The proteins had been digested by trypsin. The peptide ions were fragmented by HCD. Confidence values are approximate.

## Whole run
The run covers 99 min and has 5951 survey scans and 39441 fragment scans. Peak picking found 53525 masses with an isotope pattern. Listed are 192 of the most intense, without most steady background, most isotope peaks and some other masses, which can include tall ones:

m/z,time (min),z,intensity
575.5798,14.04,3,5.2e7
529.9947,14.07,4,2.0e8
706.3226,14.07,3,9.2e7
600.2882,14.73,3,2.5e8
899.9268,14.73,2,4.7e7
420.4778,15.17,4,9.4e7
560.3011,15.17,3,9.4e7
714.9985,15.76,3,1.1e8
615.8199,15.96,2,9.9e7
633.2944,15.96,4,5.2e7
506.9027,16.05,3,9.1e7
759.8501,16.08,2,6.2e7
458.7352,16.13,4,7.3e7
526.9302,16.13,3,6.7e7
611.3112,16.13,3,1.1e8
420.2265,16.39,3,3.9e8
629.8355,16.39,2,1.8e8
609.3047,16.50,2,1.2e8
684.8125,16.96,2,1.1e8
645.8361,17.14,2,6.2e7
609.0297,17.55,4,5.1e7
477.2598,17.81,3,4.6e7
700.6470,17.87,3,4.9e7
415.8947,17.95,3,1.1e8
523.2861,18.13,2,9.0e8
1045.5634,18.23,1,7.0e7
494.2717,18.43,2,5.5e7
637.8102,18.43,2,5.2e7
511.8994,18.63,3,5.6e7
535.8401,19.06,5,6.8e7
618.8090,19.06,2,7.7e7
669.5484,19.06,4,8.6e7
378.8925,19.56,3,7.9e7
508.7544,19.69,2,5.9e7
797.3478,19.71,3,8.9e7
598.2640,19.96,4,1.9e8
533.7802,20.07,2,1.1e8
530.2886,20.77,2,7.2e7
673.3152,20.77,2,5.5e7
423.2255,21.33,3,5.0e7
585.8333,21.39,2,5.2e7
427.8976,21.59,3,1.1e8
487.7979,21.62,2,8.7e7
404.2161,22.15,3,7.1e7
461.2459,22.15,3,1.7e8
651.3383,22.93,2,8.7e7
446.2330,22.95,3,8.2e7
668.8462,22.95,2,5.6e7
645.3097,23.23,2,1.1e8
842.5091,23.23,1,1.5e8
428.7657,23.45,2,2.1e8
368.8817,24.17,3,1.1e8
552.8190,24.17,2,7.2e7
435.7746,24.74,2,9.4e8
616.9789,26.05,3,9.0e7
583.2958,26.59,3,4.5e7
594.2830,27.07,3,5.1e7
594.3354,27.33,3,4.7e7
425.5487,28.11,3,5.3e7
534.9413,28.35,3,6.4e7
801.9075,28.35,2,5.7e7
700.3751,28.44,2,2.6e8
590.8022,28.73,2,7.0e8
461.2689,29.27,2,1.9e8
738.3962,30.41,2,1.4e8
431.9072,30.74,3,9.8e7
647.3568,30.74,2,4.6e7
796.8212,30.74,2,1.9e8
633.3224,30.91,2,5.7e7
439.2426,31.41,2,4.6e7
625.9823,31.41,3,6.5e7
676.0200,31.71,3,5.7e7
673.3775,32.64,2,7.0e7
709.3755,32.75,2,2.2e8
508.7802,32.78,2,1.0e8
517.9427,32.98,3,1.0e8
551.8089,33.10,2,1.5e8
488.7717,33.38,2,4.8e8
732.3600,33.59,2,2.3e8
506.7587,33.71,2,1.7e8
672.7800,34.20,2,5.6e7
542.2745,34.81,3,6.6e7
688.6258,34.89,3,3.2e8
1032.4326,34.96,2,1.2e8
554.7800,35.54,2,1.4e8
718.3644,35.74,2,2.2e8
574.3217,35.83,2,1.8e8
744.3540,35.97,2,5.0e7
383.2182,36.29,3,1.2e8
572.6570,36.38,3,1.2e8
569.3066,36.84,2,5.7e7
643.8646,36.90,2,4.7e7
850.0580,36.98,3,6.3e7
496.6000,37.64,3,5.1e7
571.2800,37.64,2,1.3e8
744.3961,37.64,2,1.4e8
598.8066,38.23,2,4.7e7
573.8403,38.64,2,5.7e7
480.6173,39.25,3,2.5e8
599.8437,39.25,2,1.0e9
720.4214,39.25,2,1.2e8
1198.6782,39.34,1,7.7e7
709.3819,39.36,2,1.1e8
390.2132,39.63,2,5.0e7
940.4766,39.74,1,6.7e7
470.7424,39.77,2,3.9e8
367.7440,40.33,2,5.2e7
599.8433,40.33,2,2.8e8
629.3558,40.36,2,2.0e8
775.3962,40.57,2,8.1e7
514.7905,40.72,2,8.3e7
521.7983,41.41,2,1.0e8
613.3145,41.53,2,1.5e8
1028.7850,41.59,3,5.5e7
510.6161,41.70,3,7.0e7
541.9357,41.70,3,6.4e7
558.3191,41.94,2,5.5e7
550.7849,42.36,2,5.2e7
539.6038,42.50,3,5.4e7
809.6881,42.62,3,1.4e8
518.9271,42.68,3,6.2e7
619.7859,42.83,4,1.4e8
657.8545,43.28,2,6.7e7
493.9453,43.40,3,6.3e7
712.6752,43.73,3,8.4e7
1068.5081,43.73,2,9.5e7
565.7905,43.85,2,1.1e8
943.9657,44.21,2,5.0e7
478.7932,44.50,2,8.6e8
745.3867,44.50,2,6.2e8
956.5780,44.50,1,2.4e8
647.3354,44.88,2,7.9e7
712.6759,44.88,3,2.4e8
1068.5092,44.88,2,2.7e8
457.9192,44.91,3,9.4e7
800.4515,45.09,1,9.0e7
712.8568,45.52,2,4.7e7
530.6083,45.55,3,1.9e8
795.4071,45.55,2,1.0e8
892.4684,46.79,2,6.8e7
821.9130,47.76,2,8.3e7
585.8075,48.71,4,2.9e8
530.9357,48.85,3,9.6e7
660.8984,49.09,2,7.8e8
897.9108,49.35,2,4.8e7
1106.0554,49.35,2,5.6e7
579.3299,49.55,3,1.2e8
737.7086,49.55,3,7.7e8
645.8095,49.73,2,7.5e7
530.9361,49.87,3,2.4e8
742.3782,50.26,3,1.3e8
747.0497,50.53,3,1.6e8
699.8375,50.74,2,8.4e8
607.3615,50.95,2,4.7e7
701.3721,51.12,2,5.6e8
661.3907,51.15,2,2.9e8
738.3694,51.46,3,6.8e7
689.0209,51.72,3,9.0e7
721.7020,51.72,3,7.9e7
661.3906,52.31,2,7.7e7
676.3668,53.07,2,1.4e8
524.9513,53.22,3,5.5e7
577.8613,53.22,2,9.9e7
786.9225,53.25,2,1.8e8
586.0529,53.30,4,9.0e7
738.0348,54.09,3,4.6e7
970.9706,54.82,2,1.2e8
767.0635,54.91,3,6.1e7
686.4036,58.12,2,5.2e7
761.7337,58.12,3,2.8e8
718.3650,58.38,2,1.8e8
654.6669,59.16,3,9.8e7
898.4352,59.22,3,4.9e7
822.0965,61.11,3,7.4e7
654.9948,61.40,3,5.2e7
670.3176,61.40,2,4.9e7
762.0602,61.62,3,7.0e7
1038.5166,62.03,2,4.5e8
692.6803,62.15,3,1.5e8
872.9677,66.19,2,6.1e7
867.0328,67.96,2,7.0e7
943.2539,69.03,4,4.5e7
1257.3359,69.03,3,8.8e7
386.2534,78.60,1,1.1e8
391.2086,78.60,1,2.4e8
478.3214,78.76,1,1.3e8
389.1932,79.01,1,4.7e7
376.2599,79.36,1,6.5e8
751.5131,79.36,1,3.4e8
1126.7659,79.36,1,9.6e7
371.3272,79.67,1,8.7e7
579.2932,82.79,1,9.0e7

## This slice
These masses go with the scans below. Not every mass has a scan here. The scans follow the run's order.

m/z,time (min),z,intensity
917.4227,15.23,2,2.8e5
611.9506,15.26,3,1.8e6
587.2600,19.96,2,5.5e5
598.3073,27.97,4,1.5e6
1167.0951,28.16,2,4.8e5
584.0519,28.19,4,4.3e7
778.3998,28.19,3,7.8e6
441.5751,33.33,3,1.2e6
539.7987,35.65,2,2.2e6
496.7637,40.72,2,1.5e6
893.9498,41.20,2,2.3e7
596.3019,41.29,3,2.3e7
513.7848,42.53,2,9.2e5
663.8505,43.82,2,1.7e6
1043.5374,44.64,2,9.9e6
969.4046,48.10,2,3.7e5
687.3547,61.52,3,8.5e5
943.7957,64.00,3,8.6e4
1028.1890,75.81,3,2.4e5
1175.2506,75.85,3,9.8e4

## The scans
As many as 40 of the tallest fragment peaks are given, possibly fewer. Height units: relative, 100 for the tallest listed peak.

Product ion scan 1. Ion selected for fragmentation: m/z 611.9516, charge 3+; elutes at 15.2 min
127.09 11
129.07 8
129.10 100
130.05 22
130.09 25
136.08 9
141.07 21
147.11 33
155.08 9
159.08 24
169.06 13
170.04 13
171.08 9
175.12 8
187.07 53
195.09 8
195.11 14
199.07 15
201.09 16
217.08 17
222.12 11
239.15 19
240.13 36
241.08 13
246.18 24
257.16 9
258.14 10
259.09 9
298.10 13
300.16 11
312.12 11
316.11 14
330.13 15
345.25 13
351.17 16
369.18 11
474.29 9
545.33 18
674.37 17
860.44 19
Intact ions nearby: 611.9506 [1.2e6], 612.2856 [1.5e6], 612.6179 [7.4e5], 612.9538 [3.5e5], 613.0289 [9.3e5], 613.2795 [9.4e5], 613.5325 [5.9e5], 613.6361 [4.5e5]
Peak assignments:
- y1, 147.11
- y2, 246.18
- y3, 345.25
- y4, 474.29
- y5, 545.33
- y6, 674.37
- y8, 860.44
- b2, 257.16
- y1-H2O, 129.10
- y1-NH3, 130.09
- b2-H2O, 239.15
- b2-NH3, 240.13
- b3-NH3, 369.18
- internal EGE-H2O, 298.10
- internal AEV, 300.16
- internal EEA-H2O, 312.12
- internal EGE, 316.11
- internal EEA, 330.13
Proposed sequence: QKEGESEGEGEEAEVVK, 0.99

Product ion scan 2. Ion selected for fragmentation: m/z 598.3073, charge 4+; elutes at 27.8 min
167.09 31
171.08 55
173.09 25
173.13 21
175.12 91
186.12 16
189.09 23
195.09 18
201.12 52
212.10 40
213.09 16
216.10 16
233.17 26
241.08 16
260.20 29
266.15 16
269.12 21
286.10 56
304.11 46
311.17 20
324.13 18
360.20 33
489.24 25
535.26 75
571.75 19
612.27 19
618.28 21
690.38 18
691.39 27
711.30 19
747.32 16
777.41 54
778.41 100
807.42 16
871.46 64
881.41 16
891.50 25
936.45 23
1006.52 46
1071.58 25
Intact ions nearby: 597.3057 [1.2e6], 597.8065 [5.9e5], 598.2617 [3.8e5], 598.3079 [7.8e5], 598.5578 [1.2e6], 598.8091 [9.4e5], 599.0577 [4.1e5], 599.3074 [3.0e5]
Peak assignments:
- y2, 260.20
- y7, 871.46
- y9, 1071.58
- b2, 173.09
- b6, 711.30
- b8, 881.41
Proposed sequence: ATQSH(+57.02)ELGPNVQSLPDRNEIK, 0.20; alternatively (+57.02)-ATQSHELGPNVQSLPDRNEIK, 0.15

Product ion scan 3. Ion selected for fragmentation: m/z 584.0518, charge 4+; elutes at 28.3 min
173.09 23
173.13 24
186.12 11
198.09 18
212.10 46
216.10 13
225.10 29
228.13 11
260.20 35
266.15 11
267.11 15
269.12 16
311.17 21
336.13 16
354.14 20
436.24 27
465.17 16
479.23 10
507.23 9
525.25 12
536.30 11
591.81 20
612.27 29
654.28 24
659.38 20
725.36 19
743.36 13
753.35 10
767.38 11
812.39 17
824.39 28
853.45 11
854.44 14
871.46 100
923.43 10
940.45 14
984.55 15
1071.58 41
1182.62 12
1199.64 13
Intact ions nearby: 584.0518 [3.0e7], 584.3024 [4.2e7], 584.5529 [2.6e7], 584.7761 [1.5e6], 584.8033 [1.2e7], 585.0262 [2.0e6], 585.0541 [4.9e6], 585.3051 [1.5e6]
Peak assignments:
- y2, 260.20
- y5, 659.38
- y7, 871.46
- y7(2+), 436.24
- y8, 984.55
- y9, 1071.58
- y9(2+), 536.30
- y10, 1199.64
- b2, 173.09
- b5, 525.25
- b6, 654.28
- b7, 767.38
- b8, 824.39
- y7-H2O, 853.45
- y7-NH3, 854.44
- y10-NH3, 1182.62
- y10-NH3(2+), 591.81
- b5-H2O, 507.23
- internal QS-H2O, 198.09
- internal PN, 212.10
- internal QS, 216.10
- internal SH, 225.10
- internal VQ, 228.13
- internal HE, 267.11
- internal GPN, 269.12
- internal PNV, 311.17
- internal SHE-H2O, 336.13
- internal SHE, 354.14
- internal PDRNE, 612.27
- internal PDRNEI, 725.36
Proposed sequence: ATQSHELGPNVQSLPDRNEIK, 0.99

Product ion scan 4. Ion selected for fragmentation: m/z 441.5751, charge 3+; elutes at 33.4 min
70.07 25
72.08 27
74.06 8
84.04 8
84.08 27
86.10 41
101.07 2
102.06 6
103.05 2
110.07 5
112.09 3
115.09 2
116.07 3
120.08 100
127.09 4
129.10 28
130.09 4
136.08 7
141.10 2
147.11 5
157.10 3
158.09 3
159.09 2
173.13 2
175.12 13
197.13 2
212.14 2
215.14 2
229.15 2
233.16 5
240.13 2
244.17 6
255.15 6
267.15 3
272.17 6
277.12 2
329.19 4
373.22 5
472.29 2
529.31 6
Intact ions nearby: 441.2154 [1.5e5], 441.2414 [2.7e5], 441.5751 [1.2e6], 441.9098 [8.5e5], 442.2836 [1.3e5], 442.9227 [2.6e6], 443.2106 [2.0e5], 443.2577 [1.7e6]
Peak assignments:
- y1, 175.12
- y2, 272.17
- y3, 373.22
- y4, 472.29
- y5, 529.31
- y1-NH3, 158.09
- y2-NH3, 255.15
- a2, 233.16
- internal GV-CO, 129.10
- internal GV, 157.10
- internal EF, 277.12
- imm(P), 70.07
- imm(V), 72.08
- imm(T), 74.06
- imm(E-H2O), 84.04
- imm(K-NH3), 84.08
- imm(L/I), 86.10
- imm(E), 102.06
- imm(R-NH3), 112.09
- imm(F), 120.08
Proposed sequence: FLKEEFGVTPR, 0.98

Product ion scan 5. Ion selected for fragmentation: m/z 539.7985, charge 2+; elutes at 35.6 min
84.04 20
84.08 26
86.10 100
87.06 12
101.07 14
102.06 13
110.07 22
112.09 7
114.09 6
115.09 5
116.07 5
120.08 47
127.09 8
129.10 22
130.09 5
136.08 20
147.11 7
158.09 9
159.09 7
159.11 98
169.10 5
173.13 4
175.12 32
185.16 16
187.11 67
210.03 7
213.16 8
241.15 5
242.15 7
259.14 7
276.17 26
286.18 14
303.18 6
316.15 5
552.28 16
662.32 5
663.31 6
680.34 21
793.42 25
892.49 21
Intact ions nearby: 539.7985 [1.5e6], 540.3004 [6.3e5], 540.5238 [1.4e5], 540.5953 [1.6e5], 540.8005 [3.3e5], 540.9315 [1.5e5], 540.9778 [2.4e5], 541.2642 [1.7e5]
Peak assignments:
- y1, 175.12
- y2, 276.17
- y4, 552.28
- y5, 680.34
- y6, 793.42
- y7, 892.49
- b2, 187.11
- b3, 286.18
- y1-NH3, 158.09
- y2-NH3, 259.14
- y5-H2O, 662.32
- y5-NH3, 663.31
- b2-H2O, 169.10
- a2, 159.11
- internal VL-CO, 185.16
- internal VL, 213.16
- internal LQ, 242.15
- imm(E-H2O), 84.04
- imm(L/I), 86.10
- imm(Q), 101.07
- imm(E), 102.06
- imm(R-NH3), 112.09
- imm(F), 120.08
Proposed sequence: SVVLQFETR, 0.99

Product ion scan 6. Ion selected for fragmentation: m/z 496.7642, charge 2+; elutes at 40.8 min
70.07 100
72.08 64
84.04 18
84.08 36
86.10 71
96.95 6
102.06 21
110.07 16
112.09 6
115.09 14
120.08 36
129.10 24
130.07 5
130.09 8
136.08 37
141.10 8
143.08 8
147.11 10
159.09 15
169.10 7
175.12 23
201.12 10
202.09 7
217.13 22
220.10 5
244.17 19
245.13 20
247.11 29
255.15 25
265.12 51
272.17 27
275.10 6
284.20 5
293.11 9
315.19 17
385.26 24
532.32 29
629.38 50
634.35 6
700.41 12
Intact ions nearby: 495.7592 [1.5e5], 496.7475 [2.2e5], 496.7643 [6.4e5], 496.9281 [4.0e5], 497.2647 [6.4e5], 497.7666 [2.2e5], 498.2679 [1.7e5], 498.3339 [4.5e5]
Peak assignments:
- y1, 175.12
- y2, 272.17
- y3, 385.26
- y4, 532.32
- y5, 629.38
- y5(2+), 315.19
- y6, 700.41
- b2, 293.11
- y2-NH3, 255.15
- b2-H2O, 275.10
- a1, 102.06
- a2, 265.12
- internal AP-CO, 141.10
- internal AP, 169.10
- internal PF-CO, 217.13
- internal PF, 245.13
- imm(P), 70.07
- imm(E-H2O), 84.04
- imm(L/I), 86.10
- imm(R-NH3), 112.09
- imm(F), 120.08
- imm(Y), 136.08
Proposed sequence: EYAPFLPR, 0.99

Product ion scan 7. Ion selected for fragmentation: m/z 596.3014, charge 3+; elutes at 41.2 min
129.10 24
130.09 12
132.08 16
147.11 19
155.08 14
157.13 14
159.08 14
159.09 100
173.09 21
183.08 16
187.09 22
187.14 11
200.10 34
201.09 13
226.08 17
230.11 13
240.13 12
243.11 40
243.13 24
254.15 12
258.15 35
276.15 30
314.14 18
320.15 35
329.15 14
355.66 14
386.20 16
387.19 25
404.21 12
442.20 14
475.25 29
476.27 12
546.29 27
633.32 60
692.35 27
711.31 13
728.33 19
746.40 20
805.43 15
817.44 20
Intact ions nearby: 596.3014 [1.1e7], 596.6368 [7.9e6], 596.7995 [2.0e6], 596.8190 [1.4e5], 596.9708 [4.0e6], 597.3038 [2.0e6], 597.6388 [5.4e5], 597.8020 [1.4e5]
Peak assignments:
- y1, 147.11
- y2, 276.15
- y3, 404.21
- y4, 475.25
- y5, 546.29
- y6, 633.32
- y7, 746.40
- y8, 817.44
- b2, 243.11
- b3, 314.14
- b4, 442.20
- b7, 728.33
- y1-H2O, 129.10
- y1-NH3, 130.09
- y2-H2O, 258.15
- y3-H2O, 386.20
- y3-NH3, 387.19
- b2-NH3, 226.08
- b7-NH3, 711.31
- internal SA, 159.08
- internal EA-CO, 173.09
- internal EA-H2O, 183.08
- internal QA, 200.10
- internal EA, 201.09
- internal SAA, 230.11
- internal LE, 243.13
- internal AQE, 329.15
Proposed sequence: NQAQQSALEALSAAQEK, 0.99

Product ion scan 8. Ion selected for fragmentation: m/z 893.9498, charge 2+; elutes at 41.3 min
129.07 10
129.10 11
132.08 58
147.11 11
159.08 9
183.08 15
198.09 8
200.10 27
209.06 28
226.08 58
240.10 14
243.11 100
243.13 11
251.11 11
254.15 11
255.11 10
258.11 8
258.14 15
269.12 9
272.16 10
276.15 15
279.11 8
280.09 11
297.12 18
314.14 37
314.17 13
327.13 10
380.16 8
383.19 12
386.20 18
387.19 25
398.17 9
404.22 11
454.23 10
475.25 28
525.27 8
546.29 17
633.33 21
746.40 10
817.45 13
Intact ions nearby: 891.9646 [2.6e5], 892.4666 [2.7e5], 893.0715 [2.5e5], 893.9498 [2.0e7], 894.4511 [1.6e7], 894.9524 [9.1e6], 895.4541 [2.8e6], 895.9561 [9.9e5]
Same neutral mass as scan 7, at another charge and at about the same time. Shared peaks include scan 7's y1, y2, y3, y4, y5, y6, y7 and y8.
Peak assignments:
- y1, 147.11
- y2, 276.15
- y3, 404.22
- y4, 475.25
- y5, 546.29
- y6, 633.33
- y7, 746.40
- y8, 817.45
- b2, 243.11
- b3, 314.14
- y1-H2O, 129.10
- y2-H2O, 258.14
- y3-H2O, 386.20
- y3-NH3, 387.19
- b2-NH3, 226.08
- b3-NH3, 297.12
- internal SA, 159.08
- internal QA, 200.10
- internal QE-H2O, 240.10
- internal LE, 243.13
- internal SAL-H2O, 254.15
- internal QE, 258.11
- internal SAL, 272.16
- internal ALE, 314.17
Proposed sequence: NQAQQSALEALSAAQEK, 0.99

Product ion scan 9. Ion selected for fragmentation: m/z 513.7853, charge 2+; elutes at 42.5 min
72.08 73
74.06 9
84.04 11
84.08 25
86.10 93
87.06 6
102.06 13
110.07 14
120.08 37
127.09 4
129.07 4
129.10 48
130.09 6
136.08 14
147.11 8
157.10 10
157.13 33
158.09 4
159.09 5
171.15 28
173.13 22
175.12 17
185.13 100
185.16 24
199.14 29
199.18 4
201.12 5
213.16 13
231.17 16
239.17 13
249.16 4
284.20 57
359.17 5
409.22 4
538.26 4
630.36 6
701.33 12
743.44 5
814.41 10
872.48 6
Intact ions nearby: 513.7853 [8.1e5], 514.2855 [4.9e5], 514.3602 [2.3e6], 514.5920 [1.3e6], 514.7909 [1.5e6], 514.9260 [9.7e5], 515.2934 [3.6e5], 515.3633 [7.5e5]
Peak assignments:
- y1, 175.12
- y3, 409.22
- y4, 538.26
- y5, 701.33
- y6, 814.41
- b2, 213.16
- y1-NH3, 158.09
- a2, 185.16
- imm(V), 72.08
- imm(E-H2O), 84.04
- imm(L/I), 86.10
- imm(E), 102.06
- imm(F), 120.08
- imm(Y), 136.08
Proposed sequence: VLIYEFSR, 0.99

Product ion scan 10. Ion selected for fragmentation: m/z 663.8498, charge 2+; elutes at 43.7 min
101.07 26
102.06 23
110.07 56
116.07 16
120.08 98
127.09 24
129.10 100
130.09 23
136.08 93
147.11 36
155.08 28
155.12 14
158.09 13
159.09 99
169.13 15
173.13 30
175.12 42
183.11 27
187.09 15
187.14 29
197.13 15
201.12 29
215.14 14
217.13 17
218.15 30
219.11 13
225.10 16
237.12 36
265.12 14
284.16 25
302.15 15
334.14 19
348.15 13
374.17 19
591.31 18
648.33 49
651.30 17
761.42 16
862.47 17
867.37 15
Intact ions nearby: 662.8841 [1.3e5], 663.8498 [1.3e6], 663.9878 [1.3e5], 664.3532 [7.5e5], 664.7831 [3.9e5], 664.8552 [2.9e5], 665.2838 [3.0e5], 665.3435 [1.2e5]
Peak assignments:
- y1, 147.11
- y2, 218.15
- y5, 591.31
- y6, 648.33
- y7, 761.42
- y8, 862.47
- b2, 201.12
- y1-H2O, 129.10
- y1-NH3, 130.09
- b2-H2O, 183.11
- b3-H2O, 284.16
- a2, 173.13
- internal GP-CO, 127.09
- internal GP, 155.08
- internal TI-CO, 187.14
- internal TI-H2O, 197.13
- internal TI, 215.14
- internal TY-CO, 237.12
- internal TY, 265.12
- internal GPF, 302.15
- internal FEA, 348.15
- internal PFE, 374.17
- imm(E), 102.06
- imm(F), 120.08
- imm(Y), 136.08
Proposed sequence: ISTYTIGPFEAK, 0.99

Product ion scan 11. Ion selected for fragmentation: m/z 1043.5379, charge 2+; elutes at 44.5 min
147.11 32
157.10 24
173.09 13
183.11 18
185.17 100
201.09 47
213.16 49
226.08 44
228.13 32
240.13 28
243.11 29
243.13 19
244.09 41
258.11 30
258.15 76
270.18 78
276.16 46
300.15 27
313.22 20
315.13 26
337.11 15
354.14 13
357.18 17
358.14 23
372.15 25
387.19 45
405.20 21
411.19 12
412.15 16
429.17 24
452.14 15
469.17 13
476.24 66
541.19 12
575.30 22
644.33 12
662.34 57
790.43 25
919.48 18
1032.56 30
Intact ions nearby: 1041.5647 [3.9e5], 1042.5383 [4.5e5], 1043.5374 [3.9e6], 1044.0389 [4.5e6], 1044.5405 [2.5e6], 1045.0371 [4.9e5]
Peak assignments: -
Proposed sequence: no reliable match

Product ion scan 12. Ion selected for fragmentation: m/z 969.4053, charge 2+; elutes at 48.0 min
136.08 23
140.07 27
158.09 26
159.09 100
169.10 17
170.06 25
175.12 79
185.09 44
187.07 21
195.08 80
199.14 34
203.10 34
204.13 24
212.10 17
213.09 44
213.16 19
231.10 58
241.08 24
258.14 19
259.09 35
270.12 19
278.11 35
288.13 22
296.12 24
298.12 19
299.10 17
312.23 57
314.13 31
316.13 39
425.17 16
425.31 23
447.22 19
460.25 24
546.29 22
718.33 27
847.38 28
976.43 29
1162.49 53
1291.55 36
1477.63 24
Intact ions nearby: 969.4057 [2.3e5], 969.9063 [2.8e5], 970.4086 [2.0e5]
Peak assignments:
- y1, 175.12
- y4, 460.25
- y6, 718.33
- y7, 847.38
- y8, 976.43
- y9, 1162.49
- y10, 1291.55
- y11, 1477.63
- b2, 231.10
- y1-NH3, 158.09
- b2-H2O, 213.09
- b3-H2O, 314.13
- a2, 203.10
- internal EE-H2O, 241.08
- internal EE, 259.09
- internal EW-CO, 288.13
- internal EW-H2O, 298.12
- internal EW, 316.13
- imm(W), 159.09
Proposed sequence: ETTEWEWEEEEE(+14.02)AAR, 0.75

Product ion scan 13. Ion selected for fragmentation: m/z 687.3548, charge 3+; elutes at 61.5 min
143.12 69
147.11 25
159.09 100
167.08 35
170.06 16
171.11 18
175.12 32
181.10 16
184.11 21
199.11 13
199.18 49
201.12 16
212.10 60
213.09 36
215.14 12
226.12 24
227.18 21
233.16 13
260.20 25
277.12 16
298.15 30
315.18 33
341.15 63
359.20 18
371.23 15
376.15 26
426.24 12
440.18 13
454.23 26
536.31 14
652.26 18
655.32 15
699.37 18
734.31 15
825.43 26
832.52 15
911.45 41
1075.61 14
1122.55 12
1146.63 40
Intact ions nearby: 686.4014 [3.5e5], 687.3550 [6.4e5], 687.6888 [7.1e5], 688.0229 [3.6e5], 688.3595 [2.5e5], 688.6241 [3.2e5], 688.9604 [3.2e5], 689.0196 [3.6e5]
Peak assignments:
- y1, 147.11
- y2, 260.20
- y4, 536.31
- y5, 699.37
- y7, 911.45
- y9, 1122.55
- b2, 171.11
- b7, 825.43
- y3-H2O, 371.23
- a2, 143.12
- internal PQD, 341.15
- internal PDY, 376.15
- internal YFE, 440.18
- internal PQDI, 454.23
- internal PDYFE, 652.26
- imm(W), 159.09
Proposed sequence: GIWKPQDIPNPDYFELK, 0.50; alternatively GIWKPQDIPNPDYFEIK, 0.50

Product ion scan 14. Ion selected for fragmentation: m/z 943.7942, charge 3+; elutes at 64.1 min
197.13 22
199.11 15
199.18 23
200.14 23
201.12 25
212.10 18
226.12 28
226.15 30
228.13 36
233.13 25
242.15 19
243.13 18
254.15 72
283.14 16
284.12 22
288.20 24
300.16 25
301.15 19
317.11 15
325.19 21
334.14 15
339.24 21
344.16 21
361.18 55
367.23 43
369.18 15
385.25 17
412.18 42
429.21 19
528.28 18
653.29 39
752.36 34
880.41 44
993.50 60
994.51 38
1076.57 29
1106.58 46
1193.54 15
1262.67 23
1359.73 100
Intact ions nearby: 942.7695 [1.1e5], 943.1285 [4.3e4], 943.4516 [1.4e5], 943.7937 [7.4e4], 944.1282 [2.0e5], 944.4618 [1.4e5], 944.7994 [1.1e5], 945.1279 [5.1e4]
Peak assignments:
- y3, 361.18
- y5, 653.29
- y6, 752.36
- y7, 880.41
- y8, 993.50
- y9, 1106.58
- y11, 1262.67
- y12, 1359.73
- b2, 301.15
- b3, 429.21
- b4, 528.28
- y3-NH3, 344.16
- b2-H2O, 283.14
- b2-NH3, 284.12
- b3-NH3, 412.18
- internal QV-CO, 200.14
- internal QP, 226.12
- internal QV, 228.13
- internal IQ, 242.15
- internal PGV, 254.15
- internal SDN, 317.11
- internal PGVL, 367.23
Proposed sequence: K(+43.01)EQVFSTYSDNQPGVLIQVYEGER, 0.35; alternatively (+43.01)-KEQVFSTYSDNQPGVLIQVYEGER, 0.05

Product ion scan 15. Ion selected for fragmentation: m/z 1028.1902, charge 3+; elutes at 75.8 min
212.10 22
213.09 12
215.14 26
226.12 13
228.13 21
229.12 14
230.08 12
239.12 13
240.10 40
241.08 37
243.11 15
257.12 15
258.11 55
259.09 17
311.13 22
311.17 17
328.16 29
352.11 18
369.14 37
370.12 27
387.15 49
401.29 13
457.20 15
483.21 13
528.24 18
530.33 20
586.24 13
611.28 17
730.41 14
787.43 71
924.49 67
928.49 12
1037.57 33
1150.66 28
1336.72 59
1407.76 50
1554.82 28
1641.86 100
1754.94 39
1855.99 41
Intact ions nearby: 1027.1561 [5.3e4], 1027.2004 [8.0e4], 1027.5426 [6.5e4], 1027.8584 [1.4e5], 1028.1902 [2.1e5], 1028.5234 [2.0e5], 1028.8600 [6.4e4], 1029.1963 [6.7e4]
Peak assignments:
- y3, 401.29
- y4, 530.33
- y6, 730.41
- y7, 787.43
- y8, 924.49
- y9, 1037.57
- y10, 1150.66
- y12, 1336.72
- y13, 1407.76
- y14, 1554.82
- y15, 1641.86
- y16, 1754.94
- y17, 1855.99
- y17(2+), 928.49
- b3, 328.16
- b4, 457.20
- b3-NH3, 311.13
- internal LT, 215.14
- internal NL, 228.13
- internal GDG, 230.08
- internal QE-H2O, 240.10
- internal EE-H2O, 241.08
- internal GAN, 243.11
- internal QQ, 257.12
- internal QE, 258.11
- internal EE, 259.09
- internal QEE-H2O, 369.14
- internal QEE, 387.15
Proposed sequence: AQQEEIGDGANLTISFAGELLHGAEELIR as its M+1 isotope, 0.99

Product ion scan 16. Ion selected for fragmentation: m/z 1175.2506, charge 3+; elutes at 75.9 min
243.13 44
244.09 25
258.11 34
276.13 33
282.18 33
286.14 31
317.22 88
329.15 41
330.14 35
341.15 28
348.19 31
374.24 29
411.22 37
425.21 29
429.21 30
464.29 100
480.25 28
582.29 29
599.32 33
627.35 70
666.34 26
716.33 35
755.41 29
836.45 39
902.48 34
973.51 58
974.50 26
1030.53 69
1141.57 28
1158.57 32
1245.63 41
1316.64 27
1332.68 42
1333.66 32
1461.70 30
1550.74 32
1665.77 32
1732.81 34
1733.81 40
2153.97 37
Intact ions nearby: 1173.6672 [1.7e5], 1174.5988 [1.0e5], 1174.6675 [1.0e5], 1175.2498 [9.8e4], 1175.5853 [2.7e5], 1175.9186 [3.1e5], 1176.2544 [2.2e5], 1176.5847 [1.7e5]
Peak assignments:
- y3, 317.22
- y4, 464.29
- y5, 627.35
- y6, 755.41
- y7, 902.48
- y8, 973.51
- y9, 1030.53
- y10, 1158.57
- y11, 1245.63
- y12, 1332.68
- y13, 1461.70
- y16, 1732.81
- b2, 243.13
- b11(2+), 666.34
- y10-NH3, 1141.57
- b4-H2O, 425.21
- b6-H2O, 716.33
- internal EQ, 258.11
- internal FQ, 276.13
- internal IGD, 286.14
- internal AEQ, 329.15
- internal ISF, 348.19
- internal FLI, 374.24
- y16+i, 1733.81
Proposed sequence: EIAEQYK(+43.01)QQGISFLIGDVESSQGAFQYFGLK, 0.40

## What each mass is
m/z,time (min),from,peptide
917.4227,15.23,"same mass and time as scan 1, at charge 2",QKEGESEGEGEEAEVVK
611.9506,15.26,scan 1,QKEGESEGEGEEAEVVK
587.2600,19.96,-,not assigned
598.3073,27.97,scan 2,ATQSH(+57.02)ELGPNVQSLPDRNEIK (only a guess)
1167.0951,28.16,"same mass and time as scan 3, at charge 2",ATQSHELGPNVQSLPDRNEIK
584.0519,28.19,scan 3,ATQSHELGPNVQSLPDRNEIK
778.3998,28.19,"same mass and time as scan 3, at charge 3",ATQSHELGPNVQSLPDRNEIK
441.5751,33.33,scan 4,FLKEEFGVTPR
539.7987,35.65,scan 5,SVVLQFETR
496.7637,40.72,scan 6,EYAPFLPR
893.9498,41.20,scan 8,NQAQQSALEALSAAQEK
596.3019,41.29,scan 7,NQAQQSALEALSAAQEK
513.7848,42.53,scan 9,VLIYEFSR
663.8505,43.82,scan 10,ISTYTIGPFEAK
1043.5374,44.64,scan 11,not assigned
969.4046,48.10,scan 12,ETTEWEWEEEEE(+14.02)AAR (uncertain)
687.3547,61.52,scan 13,GIWKPQDIPNPDYFELK (I or L uncertain)
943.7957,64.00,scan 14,K(+43.01)EQVFSTYSDNQPGVLIQVYEGER (only a guess)
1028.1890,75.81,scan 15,AQQEEIGDGANLTISFAGELLHGAEELIR as its M+1 isotope
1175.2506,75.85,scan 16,EIAEQYK(+43.01)QQGISFLIGDVESSQGAFQYFGLK (only a guess)